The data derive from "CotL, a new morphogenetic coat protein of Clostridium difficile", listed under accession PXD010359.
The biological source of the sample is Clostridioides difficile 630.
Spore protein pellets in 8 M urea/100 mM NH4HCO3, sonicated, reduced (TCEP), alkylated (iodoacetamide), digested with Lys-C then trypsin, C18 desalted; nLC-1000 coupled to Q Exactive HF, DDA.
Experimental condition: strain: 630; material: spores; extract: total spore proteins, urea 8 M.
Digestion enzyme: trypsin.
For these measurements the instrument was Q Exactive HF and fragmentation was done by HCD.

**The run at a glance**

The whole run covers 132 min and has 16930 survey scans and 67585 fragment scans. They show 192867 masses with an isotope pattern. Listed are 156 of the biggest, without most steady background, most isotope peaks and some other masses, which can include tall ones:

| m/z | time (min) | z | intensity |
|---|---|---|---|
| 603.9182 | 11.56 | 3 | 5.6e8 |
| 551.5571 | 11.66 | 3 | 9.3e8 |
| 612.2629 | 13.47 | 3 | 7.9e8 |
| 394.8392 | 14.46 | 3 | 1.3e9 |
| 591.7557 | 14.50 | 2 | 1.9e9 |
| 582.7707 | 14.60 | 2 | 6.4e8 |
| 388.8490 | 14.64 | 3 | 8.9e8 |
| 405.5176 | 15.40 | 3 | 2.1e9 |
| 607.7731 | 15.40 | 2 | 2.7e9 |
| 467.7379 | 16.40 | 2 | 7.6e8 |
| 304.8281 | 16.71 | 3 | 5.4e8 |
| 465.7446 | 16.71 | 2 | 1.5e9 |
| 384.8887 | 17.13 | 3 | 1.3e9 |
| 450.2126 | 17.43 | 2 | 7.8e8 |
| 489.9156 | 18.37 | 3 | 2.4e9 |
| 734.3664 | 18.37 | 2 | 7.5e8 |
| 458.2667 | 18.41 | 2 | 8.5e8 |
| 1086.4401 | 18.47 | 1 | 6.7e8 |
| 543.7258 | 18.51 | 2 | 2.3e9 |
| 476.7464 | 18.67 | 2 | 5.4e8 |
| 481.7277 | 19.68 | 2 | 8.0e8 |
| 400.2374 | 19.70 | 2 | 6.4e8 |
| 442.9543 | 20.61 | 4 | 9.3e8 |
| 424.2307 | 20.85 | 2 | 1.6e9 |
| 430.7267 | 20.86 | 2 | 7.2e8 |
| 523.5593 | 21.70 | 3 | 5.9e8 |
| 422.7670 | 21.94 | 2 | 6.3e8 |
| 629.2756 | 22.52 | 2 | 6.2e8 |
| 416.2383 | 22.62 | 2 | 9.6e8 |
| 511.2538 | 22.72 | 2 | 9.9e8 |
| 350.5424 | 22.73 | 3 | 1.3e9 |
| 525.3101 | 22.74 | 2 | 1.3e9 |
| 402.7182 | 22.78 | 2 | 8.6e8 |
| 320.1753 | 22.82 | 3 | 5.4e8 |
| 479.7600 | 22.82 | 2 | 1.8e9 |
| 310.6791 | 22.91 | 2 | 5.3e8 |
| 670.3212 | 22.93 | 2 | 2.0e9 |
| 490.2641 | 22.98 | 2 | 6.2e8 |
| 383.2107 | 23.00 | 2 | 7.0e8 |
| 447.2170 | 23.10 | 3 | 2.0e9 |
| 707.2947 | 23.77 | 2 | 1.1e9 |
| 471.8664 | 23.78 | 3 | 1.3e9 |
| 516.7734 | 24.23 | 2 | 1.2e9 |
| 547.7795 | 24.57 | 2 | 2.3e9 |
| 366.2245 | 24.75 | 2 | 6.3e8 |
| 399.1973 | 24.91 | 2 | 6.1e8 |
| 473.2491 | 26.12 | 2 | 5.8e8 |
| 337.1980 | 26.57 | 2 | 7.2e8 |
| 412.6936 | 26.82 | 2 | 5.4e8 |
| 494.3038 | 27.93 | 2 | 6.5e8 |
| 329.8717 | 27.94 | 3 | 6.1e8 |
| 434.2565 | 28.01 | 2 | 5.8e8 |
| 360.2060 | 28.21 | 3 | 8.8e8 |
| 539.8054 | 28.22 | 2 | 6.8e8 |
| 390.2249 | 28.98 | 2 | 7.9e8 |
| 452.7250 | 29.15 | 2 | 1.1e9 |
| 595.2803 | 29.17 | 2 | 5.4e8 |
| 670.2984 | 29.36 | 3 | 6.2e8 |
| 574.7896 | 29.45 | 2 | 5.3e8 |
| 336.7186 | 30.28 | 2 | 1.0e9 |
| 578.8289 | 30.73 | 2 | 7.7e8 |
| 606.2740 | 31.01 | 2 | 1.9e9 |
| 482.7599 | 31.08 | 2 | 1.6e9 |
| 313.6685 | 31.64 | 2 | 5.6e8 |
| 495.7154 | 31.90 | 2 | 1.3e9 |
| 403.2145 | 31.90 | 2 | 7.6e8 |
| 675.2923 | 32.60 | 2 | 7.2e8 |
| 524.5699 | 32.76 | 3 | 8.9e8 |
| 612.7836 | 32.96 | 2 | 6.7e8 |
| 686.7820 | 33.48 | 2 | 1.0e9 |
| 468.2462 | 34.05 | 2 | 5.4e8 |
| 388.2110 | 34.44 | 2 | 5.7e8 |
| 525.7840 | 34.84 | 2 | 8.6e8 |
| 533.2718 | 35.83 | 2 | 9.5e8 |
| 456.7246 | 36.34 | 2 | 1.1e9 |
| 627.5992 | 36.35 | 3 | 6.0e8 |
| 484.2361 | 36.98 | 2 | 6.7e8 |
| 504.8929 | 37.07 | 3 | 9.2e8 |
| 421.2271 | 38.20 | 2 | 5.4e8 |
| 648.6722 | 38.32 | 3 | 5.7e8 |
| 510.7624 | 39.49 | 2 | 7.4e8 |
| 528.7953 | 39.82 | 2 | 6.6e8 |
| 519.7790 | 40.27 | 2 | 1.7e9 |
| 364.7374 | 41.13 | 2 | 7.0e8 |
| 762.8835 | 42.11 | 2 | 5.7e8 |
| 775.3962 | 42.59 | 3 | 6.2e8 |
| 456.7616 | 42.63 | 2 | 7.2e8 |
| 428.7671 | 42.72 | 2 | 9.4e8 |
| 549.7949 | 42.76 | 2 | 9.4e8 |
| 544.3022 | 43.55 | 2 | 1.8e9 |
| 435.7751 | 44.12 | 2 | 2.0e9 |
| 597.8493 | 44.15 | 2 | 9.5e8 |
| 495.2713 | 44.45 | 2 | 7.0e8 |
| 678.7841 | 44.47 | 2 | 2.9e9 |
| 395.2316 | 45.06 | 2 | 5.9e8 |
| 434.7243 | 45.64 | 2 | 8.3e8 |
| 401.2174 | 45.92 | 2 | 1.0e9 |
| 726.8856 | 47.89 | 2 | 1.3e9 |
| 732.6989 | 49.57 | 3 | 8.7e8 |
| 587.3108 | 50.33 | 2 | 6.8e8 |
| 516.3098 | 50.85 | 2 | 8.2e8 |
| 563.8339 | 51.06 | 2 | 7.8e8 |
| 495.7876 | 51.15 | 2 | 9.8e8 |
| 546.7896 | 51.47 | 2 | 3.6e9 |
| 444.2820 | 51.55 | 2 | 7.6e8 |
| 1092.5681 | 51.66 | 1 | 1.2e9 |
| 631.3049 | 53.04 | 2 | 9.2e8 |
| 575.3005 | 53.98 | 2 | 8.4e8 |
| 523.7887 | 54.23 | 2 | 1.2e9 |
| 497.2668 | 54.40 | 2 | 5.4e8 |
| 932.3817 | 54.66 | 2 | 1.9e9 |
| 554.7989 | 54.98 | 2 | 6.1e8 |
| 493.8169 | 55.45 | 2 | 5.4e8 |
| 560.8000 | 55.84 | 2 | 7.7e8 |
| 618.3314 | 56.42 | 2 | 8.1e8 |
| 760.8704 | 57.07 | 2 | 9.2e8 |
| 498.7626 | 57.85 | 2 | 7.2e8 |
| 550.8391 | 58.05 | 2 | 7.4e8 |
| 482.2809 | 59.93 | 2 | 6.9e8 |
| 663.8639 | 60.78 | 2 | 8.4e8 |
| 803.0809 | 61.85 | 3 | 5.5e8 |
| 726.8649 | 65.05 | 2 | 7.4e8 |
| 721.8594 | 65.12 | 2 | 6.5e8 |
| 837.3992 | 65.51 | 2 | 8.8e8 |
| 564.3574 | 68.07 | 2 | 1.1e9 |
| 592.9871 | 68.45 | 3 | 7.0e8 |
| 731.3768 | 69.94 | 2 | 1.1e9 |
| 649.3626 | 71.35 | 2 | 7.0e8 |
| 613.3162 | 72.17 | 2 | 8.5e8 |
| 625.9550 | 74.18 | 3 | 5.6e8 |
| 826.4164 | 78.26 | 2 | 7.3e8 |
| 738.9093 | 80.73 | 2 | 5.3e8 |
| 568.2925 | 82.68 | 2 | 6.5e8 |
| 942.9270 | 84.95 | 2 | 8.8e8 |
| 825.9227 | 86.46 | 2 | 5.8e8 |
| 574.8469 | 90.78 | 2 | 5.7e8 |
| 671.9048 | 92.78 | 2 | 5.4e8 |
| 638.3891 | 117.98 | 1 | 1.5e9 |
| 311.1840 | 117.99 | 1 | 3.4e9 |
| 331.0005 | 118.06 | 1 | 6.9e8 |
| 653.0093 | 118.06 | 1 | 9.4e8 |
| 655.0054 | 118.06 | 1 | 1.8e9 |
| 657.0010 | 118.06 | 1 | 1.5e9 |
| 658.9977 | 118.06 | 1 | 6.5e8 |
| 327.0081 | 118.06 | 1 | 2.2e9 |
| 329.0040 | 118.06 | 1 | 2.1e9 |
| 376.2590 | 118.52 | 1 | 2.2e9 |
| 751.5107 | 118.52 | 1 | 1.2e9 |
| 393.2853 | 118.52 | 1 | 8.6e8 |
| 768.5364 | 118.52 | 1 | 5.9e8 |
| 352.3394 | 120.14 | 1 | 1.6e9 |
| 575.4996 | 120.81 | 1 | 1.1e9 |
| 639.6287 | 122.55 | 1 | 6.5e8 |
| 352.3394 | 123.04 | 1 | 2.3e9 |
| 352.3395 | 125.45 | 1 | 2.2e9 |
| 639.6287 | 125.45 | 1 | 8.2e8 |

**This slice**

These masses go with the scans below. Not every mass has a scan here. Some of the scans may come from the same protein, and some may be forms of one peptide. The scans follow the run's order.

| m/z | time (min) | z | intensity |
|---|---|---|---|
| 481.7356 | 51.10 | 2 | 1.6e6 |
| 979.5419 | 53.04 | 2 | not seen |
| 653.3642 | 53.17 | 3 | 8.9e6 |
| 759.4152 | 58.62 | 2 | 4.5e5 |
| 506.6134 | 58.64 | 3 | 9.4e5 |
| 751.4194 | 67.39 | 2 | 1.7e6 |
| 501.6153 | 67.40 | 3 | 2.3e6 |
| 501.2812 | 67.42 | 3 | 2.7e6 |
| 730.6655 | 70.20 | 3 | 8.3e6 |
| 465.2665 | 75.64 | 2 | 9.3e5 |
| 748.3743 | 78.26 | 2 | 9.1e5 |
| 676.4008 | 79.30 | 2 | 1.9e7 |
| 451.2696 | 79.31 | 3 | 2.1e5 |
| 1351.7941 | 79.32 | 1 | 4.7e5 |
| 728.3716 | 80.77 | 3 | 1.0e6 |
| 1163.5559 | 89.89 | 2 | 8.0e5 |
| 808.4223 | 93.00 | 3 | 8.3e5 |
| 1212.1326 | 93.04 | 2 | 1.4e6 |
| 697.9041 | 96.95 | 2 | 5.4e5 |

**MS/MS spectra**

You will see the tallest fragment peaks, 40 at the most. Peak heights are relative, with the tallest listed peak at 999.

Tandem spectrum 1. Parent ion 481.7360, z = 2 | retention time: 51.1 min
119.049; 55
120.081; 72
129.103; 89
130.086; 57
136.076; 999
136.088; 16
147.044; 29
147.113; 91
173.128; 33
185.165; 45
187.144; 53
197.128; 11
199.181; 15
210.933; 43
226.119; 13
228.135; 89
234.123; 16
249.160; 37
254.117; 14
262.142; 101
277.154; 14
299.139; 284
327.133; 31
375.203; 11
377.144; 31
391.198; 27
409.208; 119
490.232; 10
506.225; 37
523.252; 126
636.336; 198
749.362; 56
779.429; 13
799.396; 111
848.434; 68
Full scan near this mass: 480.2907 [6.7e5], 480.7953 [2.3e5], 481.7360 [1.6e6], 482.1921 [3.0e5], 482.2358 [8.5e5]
Fragment ions:
| m/z | ion |
|---|---|
| 147.11 | y1 +K |
| 262.14 | y2 +D |
| 409.21 | y3 +F |
| 523.25 | y4 +N |
| 636.34 | y5 +I |
| 799.40 | y6 +Y |
| 327.13 | b2 +YY |
| 129.10 | y1-H2O |
| 130.09 | y1-NH3 |
| 391.20 | y3-H2O |
| 506.23 | y4-NH3 |
| 299.14 | a2 |
| 228.14 | int(IN) |
| 249.16 | int(YI-CO) |
| 277.15 | int(YI) |
| 375.20 | int(INF) |
| 377.14 | int(NFD) |
| 490.23 | int(INFD) |
| 120.08 | imm F |
| 136.08 | imm Y |
Candidate: YYINFDK
ID confidence: 99%
Next best: -
Protein: cysteine-S-conjugate beta-lyase (CD630_24840, Q182H1)

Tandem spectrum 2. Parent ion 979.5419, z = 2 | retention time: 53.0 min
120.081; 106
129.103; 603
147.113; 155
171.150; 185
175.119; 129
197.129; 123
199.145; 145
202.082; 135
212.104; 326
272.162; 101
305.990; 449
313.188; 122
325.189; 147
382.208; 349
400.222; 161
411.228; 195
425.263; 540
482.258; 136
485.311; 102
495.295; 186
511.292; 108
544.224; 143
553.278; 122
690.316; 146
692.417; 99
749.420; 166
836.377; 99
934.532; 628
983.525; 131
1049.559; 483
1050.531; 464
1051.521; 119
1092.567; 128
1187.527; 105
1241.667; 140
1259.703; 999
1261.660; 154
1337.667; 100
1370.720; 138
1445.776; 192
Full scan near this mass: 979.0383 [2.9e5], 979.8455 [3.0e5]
Fragment ions:
| m/z | ion |
|---|---|
| 147.11 | y1 +K |
| 411.23 | y3 +YT |
| 482.26 | y4 +A |
| 749.42 | y7 +GPI |
| 934.53 | y9 +GK |
| 1049.56 | y10 +D |
| 1259.70 | y12 +PI |
| 199.15 | b2 +VV |
| 313.19 | b3 +N |
| 400.22 | b4 +S |
| 129.10 | y1-H2O |
| 1370.72 | y13-NH3 |
| 382.21 | b4-H2O |
| 495.30 | b5-H2O |
| 171.15 | a2 |
| 202.08 | int(NS) |
| 511.29 | int(PIDGK) |
Candidate: VVNSLGQPIDGKGPIAYTK selected as M+1
ID confidence: 98%
Next best: -
Protein: ATP synthase subunit alpha (atpA, Q180W8)

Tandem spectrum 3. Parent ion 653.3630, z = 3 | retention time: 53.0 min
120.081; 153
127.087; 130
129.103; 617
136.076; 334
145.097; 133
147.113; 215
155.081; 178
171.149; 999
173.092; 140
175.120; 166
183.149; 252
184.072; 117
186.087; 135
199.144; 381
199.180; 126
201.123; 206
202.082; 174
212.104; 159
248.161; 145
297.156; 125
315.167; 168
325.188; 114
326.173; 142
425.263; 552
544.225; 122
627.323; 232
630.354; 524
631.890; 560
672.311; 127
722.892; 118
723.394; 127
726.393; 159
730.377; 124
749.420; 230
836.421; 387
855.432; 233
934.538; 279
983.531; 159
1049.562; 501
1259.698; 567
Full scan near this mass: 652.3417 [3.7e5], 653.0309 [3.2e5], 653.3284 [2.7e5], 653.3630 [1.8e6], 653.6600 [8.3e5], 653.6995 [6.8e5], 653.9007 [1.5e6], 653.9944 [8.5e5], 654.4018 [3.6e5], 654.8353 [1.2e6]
Fragment ions:
| m/z | ion |
|---|---|
| 147.11 | y1 +K |
| 248.16 | y2 +T |
| 749.42 | y7 |
| 934.54 | y9 +GK |
| 1049.56 | y10 +D |
| 1259.70 | y12 +PI |
| 630.35 | y12(2+) |
| 722.89 | y14(2+) +GQ |
| 199.14 | b2 +VV |
| 129.10 | y1-H2O |
| 171.15 | a2 |
| 127.09 | int(GP-CO) |
| 155.08 | int(GP) |
| 184.07 | int(NS-H2O) |
| 186.09 | int(GQ) |
| 201.12 | int(SL) |
| 202.08 | int(NS) |
| 297.16 | int(NSL-H2O) |
| 315.17 | int(NSL) |
| 326.17 | int(PID) |
| 136.08 | imm Y |
| 723.39 | y14(2+) 13C |
Candidate: VVNSLGQPIDGKGPIAYTK selected as M+1
ID confidence: 90%
Next best: -
Protein: ATP synthase subunit alpha (atpA, Q180W8)

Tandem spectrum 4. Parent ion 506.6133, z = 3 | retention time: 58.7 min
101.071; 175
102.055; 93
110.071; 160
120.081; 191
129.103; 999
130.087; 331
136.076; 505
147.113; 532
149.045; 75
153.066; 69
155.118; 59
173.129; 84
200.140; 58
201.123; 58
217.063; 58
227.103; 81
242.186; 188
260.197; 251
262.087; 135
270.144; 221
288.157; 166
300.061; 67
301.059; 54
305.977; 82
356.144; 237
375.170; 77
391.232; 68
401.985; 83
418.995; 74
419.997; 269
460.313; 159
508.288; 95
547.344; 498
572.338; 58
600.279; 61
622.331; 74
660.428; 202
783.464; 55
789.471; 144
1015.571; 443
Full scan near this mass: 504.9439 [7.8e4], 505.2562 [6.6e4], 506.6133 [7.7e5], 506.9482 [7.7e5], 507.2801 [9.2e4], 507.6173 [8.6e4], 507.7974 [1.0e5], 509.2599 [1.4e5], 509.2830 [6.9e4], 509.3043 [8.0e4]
Fragment ions:
| m/z | ion |
|---|---|
| 147.11 | y1 +K |
| 260.20 | y2 +I |
| 460.31 | y4 +SI |
| 547.34 | y5 +S |
| 660.43 | y6 +I |
| 789.47 | y7 +E |
| 1015.57 | y9 +PE |
| 508.29 | y9(2+) |
| 572.34 | y10(2+) +K |
| 262.09 | b2 +M[+15.9949]N |
| 375.17 | b3 +L |
| 129.10 | y1-H2O |
| 130.09 | y1-NH3 |
| 242.19 | y2-H2O |
| 173.13 | int(IS-CO) |
| 201.12 | int(IS) |
| 227.10 | int(PE) |
| 270.14 | int(ISS-H2O) |
| 288.16 | int(ISS) |
| 356.14 | int(PEE) |
| 102.06 | imm E |
Candidate: M[+15.9949]NLKPEEISSIIK
ID confidence: 99%
Next best: -
Protein: ATP synthase subunit alpha (atpA, Q180W8)

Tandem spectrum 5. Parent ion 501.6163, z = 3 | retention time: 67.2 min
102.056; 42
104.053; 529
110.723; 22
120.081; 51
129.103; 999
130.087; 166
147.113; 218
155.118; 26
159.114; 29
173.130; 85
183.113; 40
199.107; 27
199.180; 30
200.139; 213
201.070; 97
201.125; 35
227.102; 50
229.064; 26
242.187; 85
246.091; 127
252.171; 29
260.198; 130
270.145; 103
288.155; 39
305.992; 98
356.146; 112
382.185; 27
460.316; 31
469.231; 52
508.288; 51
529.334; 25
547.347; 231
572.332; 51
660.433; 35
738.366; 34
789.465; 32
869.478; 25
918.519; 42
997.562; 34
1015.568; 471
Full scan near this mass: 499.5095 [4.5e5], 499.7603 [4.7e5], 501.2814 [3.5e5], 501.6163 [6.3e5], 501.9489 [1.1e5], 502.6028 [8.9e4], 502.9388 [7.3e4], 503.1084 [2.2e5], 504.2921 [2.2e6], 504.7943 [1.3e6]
Fragment ions:
| m/z | ion |
|---|---|
| 147.11 | y1 +K |
| 260.20 | y2 +I |
| 460.32 | y4 +SI |
| 547.35 | y5 +S |
| 660.43 | y6 +I |
| 789.47 | y7 +E |
| 918.52 | y8 +E |
| 1015.57 | y9 +P |
| 508.29 | y9(2+) |
| 572.33 | y10(2+) +K |
| 246.09 | b2 +MN |
| 129.10 | y1-H2O |
| 130.09 | y1-NH3 |
| 242.19 | y2-H2O |
| 529.33 | y5-H2O |
| 997.56 | y9-H2O |
| 229.06 | b2-NH3 |
| 173.13 | int(IS-CO) |
| 183.11 | int(IS-H2O) |
| 199.11 | int(PE-CO) |
| 201.13 | int(IS) |
| 227.10 | int(PE) |
| 270.15 | int(ISS-H2O) |
| 288.16 | int(ISS) |
| 356.15 | int(PEE) |
| 469.23 | int(PEEI) |
| 102.06 | imm E |
| 104.05 | imm M |
Candidate: MNLKPEEISSIIK selected as M+1
ID confidence: 99%
Next best: -
Protein: ATP synthase subunit alpha (atpA, Q180W8)

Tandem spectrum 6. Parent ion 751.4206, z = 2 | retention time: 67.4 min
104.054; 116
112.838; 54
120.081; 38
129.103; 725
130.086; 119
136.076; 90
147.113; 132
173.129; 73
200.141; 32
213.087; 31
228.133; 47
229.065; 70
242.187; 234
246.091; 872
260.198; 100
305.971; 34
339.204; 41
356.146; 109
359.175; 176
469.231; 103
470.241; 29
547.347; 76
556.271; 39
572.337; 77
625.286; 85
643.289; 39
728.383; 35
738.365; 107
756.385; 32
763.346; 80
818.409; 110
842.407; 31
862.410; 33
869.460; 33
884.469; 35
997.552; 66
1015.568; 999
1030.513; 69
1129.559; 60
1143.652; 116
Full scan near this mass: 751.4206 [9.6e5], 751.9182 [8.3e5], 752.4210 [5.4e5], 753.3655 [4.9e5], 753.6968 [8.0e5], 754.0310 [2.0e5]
Compared with scan 4, this peptide measures about 15.99 Da lighter. The peaks in common include scan 4's y1, y2, y5, y9 and y10(2+). Moved by the same mass: scan 4's b2 to 246.09, b3 to 359.18.
Fragment ions:
| m/z | ion |
|---|---|
| 147.11 | y1 +K |
| 260.20 | y2 +I |
| 547.35 | y5 +SSI |
| 1015.57 | y9 |
| 1143.65 | y10 +K |
| 572.34 | y10(2+) |
| 246.09 | b2 +MN |
| 359.18 | b3 +L |
| 842.41 | b7 |
| 1129.56 | b10 +ISS |
| 129.10 | y1-H2O |
| 130.09 | y1-NH3 |
| 242.19 | y2-H2O |
| 997.55 | y9-H2O |
| 229.07 | b2-NH3 |
| 470.24 | b4-NH3 |
| 556.27 | b10-H2O(2+) |
| 200.14 | int(NL-CO) |
| 228.13 | int(NL) |
| 356.15 | int(PEE) |
| 469.23 | int(PEEI) |
| 104.05 | imm M |
Candidate: MNLKPEEISSIIK
ID confidence: 99%
Next best: -
Protein: ATP synthase subunit alpha (atpA, Q180W8)

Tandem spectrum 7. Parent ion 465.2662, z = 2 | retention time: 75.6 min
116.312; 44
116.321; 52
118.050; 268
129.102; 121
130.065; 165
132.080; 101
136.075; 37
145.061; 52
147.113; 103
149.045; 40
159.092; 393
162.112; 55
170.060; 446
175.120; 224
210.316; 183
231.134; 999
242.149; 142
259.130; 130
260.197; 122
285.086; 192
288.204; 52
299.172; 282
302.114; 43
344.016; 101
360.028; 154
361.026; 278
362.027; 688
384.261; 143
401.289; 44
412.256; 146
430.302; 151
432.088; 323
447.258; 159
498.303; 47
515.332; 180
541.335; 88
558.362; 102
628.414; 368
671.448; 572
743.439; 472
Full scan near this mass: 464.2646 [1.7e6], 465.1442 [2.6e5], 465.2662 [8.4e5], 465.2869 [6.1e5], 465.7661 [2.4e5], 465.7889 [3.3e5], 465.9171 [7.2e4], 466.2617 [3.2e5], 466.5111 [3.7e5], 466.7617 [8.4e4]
Fragment ions:
| m/z | ion |
|---|---|
| 175.12 | y1 +R |
| 288.20 | y2 +I |
| 401.29 | y3 +I |
| 515.33 | y4 +N |
| 628.41 | y5 +L |
| 743.44 | y6 +D |
| 302.11 | b2 +WD |
| 384.26 | y3-NH3 |
| 498.30 | y4-NH3 |
| 159.09 | imm W |
Candidate: WDLNIIR
ID confidence: 90%
Next best: -
Protein: cysteine-S-conjugate beta-lyase (CD630_24840, Q182H1)

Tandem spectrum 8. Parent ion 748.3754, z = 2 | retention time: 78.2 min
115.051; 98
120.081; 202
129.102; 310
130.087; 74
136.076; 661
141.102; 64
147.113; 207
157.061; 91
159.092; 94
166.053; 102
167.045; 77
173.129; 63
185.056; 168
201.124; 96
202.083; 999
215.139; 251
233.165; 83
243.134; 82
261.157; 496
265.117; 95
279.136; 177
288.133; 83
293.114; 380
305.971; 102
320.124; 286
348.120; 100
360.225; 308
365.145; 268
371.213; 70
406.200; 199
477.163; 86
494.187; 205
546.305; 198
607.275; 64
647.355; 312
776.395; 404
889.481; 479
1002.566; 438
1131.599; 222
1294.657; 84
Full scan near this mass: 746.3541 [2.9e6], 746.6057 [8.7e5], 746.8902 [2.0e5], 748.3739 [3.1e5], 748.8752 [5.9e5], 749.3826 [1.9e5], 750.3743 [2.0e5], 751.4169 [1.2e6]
Fragment ions:
| m/z | ion |
|---|---|
| 147.11 | y1 +K |
| 261.16 | y2 +N |
| 360.23 | y3 +V |
| 546.31 | y4 +W |
| 647.36 | y5 +T |
| 776.40 | y6 +E |
| 889.48 | y7 +L |
| 1002.57 | y8 +L |
| 1131.60 | y9 +E |
| 202.08 | b2 +SN |
| 365.15 | b3 +Y |
| 494.19 | b4 +E |
| 607.28 | b5 +L |
| 129.10 | y1-H2O |
| 130.09 | y1-NH3 |
| 185.06 | b2-NH3 |
| 348.12 | b3-NH3 |
| 477.16 | b4-NH3 |
| 215.14 | int(EL-CO) |
| 243.13 | int(EL) |
| 265.12 | int(YE-CO) |
| 288.13 | int(TW) |
| 293.11 | int(YE) |
| 406.20 | int(YEL) |
| 136.08 | imm Y |
| 159.09 | imm W |
Candidate: SNYELLETWVNK
ID confidence: 99%
Next best: -
Protein: cysteine-S-conjugate beta-lyase (CD630_24840, Q182H1)

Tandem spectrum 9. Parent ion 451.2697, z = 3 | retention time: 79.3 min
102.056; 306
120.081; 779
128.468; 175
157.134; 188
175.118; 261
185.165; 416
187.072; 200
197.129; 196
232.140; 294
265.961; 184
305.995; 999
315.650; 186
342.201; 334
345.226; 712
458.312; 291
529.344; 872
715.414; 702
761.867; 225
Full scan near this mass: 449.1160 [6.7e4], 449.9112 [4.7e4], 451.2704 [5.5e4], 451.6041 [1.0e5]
Fragment ions:
| m/z | ion |
|---|---|
| 175.12 | y1 +R |
| 232.14 | y2 +G |
| 345.23 | y3 +I |
| 458.31 | y4 +L |
| 529.34 | y5 +A |
| 715.41 | y7 +GE |
| 342.20 | b3 +IVE |
| 185.17 | a2 |
| 187.07 | int(GE) |
| 197.13 | int(VP) |
| 102.06 | imm E |
Candidate: IVEVPVGEALIGR
ID confidence: 99%
Next best: -
Protein: ATP synthase subunit alpha (atpA, Q180W8)

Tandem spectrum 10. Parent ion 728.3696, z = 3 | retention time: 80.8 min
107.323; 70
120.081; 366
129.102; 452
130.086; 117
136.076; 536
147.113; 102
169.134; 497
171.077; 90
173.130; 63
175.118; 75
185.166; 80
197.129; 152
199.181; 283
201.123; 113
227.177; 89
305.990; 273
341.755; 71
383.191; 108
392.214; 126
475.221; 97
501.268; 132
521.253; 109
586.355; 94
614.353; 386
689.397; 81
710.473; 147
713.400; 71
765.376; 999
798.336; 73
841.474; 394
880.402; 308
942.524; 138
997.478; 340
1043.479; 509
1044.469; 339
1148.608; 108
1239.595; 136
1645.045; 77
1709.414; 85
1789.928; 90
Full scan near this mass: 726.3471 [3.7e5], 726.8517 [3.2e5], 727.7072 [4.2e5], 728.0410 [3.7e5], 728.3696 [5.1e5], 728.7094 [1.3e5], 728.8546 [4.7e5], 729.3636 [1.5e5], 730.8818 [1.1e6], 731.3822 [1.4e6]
Fragment ions:
| m/z | ion |
|---|---|
| 147.11 | y1 +K |
| 392.21 | y4 +SSA |
| 521.25 | y5 +E |
| 765.38 | y7 +PF |
| 383.19 | y7(2+) |
| 880.40 | y8 +D |
| 1043.48 | y9 +Y |
| 1239.60 | y11 +PV |
| 501.27 | b5 |
| 614.35 | b6 +I |
| 841.47 | b8 +LN |
| 942.52 | b9 +T |
| 1789.93 | b16 |
| 129.10 | y1-H2O |
| 130.09 | y1-NH3 |
| 201.12 | y2-NH3 |
| 586.36 | a6 |
| 169.13 | int(PV-CO) |
| 197.13 | int(PV) |
| 199.18 | int(II-CO) |
| 227.18 | int(II) |
| 475.22 | int(PVYD) |
| 120.08 | imm F |
| 136.08 | imm Y |
Candidate: KGDSIILNTPVYDPFESSAK selected as M+2
ID confidence: 90%
Next best: -
Protein: cysteine-S-conjugate beta-lyase (CD630_24840, Q182H1)

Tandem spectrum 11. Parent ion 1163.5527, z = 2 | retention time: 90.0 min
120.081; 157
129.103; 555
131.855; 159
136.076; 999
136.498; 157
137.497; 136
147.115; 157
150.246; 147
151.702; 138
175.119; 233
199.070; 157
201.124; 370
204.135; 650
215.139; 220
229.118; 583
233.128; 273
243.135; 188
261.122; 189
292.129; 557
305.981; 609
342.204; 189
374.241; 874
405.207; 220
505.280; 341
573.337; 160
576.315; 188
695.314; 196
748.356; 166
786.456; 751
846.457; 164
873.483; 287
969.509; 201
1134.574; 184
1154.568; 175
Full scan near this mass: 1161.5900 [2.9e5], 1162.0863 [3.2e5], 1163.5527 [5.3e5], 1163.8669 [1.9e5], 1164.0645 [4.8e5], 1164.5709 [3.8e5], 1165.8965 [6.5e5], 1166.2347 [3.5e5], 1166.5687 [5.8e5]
Fragment ions: no ion series assigned
Candidate: none found

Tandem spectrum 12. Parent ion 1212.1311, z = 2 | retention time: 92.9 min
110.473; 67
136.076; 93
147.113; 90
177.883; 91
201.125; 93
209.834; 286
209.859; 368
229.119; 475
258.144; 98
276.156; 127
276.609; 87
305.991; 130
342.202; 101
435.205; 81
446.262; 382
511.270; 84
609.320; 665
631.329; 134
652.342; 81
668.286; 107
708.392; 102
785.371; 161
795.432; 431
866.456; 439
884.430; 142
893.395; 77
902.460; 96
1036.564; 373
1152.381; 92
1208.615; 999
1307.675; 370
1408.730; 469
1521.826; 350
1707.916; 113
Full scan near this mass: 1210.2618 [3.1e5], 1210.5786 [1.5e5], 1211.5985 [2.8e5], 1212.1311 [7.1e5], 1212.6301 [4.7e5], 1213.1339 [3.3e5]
Fragment ions:
| m/z | ion |
|---|---|
| 147.11 | y1 +K |
| 276.16 | y2 +E |
| 446.26 | y4 +GL |
| 609.32 | y5 +Y |
| 708.39 | y6 +V |
| 795.43 | y7 +S |
| 866.46 | y8 +A |
| 1036.56 | y10 +GI |
| 1208.62 | y12 +GD |
| 1307.68 | y13 +V |
| 1408.73 | y14 +T |
| 1521.83 | y15 +L |
| 1707.92 | y17 +SV |
| 229.12 | b2 +VE |
| 342.20 | b3 +L |
| 902.46 | b9 |
| 258.14 | y2-H2O |
| 785.37 | b8-H2O |
| 884.43 | b9-H2O |
| 201.13 | a2 |
| 136.08 | imm Y |
Candidate: VELTDTGSVLTVGDGIASVYGLEK
ID confidence: 99%
Next best: -
Protein: ATP synthase subunit alpha (atpA, Q180W8)

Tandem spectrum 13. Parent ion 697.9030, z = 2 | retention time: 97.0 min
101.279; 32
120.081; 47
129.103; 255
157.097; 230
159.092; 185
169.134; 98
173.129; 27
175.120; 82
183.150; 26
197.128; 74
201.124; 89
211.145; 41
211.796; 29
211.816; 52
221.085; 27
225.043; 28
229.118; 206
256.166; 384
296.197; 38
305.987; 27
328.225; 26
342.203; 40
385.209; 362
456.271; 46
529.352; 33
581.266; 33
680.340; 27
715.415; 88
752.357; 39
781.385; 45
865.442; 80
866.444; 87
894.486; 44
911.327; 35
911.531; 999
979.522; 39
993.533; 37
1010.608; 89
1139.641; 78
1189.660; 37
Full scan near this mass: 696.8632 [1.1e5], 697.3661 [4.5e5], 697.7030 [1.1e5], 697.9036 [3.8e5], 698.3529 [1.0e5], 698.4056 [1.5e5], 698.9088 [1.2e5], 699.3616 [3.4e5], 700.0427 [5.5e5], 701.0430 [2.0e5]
Compared with scan 9, this peptide measures about 43.00 Da heavier. Recurring here: that scan's y1, y5 and y7. Moved by the same mass: that scan's b3 to 385.21.
Fragment ions:
| m/z | ion |
|---|---|
| 175.12 | y1 +R |
| 529.35 | y5 |
| 715.42 | y7 +GE |
| 911.53 | y9 +PV |
| 456.27 | y9(2+) |
| 1010.61 | y10 +V |
| 1139.64 | y11 +E |
| 157.10 | b1 +[+43.0058]-I |
| 256.17 | b2 +V |
| 385.21 | b3 +E |
| 129.10 | a1 |
| 169.13 | int(VP-CO) |
| 197.13 | int(VP) |
| 201.12 | int(VE-CO) |
| 229.12 | int(VE) |
| 296.20 | int(VPV) |
Candidate: [+43.0058]-IVEVPVGEALIGR
ID confidence: 90%
Next best: -
Protein: ATP synthase subunit alpha (atpA, Q180W8)

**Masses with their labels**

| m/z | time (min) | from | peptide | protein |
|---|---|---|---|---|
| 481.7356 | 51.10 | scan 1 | YYINFDK | cysteine-S-conjugate beta-lyase (Q182H1) |
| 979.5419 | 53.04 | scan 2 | VVNSLGQPIDGKGPIAYTK selected as M+1 | atpA |
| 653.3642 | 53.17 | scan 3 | VVNSLGQPIDGKGPIAYTK selected as M+1 | atpA |
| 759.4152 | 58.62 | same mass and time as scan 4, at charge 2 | M[+15.9949]NLKPEEISSIIK | atpA |
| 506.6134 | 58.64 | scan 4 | M[+15.9949]NLKPEEISSIIK | atpA |
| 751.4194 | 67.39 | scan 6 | MNLKPEEISSIIK | atpA |
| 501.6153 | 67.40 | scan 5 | MNLKPEEISSIIK selected as M+1 | atpA |
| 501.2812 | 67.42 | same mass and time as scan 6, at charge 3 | MNLKPEEISSIIK | atpA |
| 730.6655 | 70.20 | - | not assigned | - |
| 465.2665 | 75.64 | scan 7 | WDLNIIR | cysteine-S-conjugate beta-lyase (Q182H1) |
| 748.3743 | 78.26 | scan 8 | SNYELLETWVNK | cysteine-S-conjugate beta-lyase (Q182H1) |
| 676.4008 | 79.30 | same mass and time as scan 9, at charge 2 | IVEVPVGEALIGR | atpA |
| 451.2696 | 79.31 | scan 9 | IVEVPVGEALIGR | atpA |
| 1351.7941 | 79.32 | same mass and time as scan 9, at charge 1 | IVEVPVGEALIGR | atpA |
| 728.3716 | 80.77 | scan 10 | KGDSIILNTPVYDPFESSAK selected as M+2 | cysteine-S-conjugate beta-lyase (Q182H1) |
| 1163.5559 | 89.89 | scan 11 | not assigned | - |
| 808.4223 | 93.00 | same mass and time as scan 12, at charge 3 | VELTDTGSVLTVGDGIASVYGLEK | atpA |
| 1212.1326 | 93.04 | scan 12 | VELTDTGSVLTVGDGIASVYGLEK | atpA |
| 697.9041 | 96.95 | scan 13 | [+43.0058]-IVEVPVGEALIGR | atpA |

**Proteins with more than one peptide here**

- Scans 1, 7, 8 and 10: 4 peptides of cysteine-S-conjugate beta-lyase (CD630_24840, Q182H1). These scans cover residues 18-24, 113-132, 150-156 and 301-312 of its 392 residues.
- Scans 2, 3, 4, 5, 6, 9, 12 and 13: 4 peptides of ATP synthase subunit alpha (atpA, Q180W8). These scans cover residues 1-13, 23-46 and 94-125 of its 500 residues.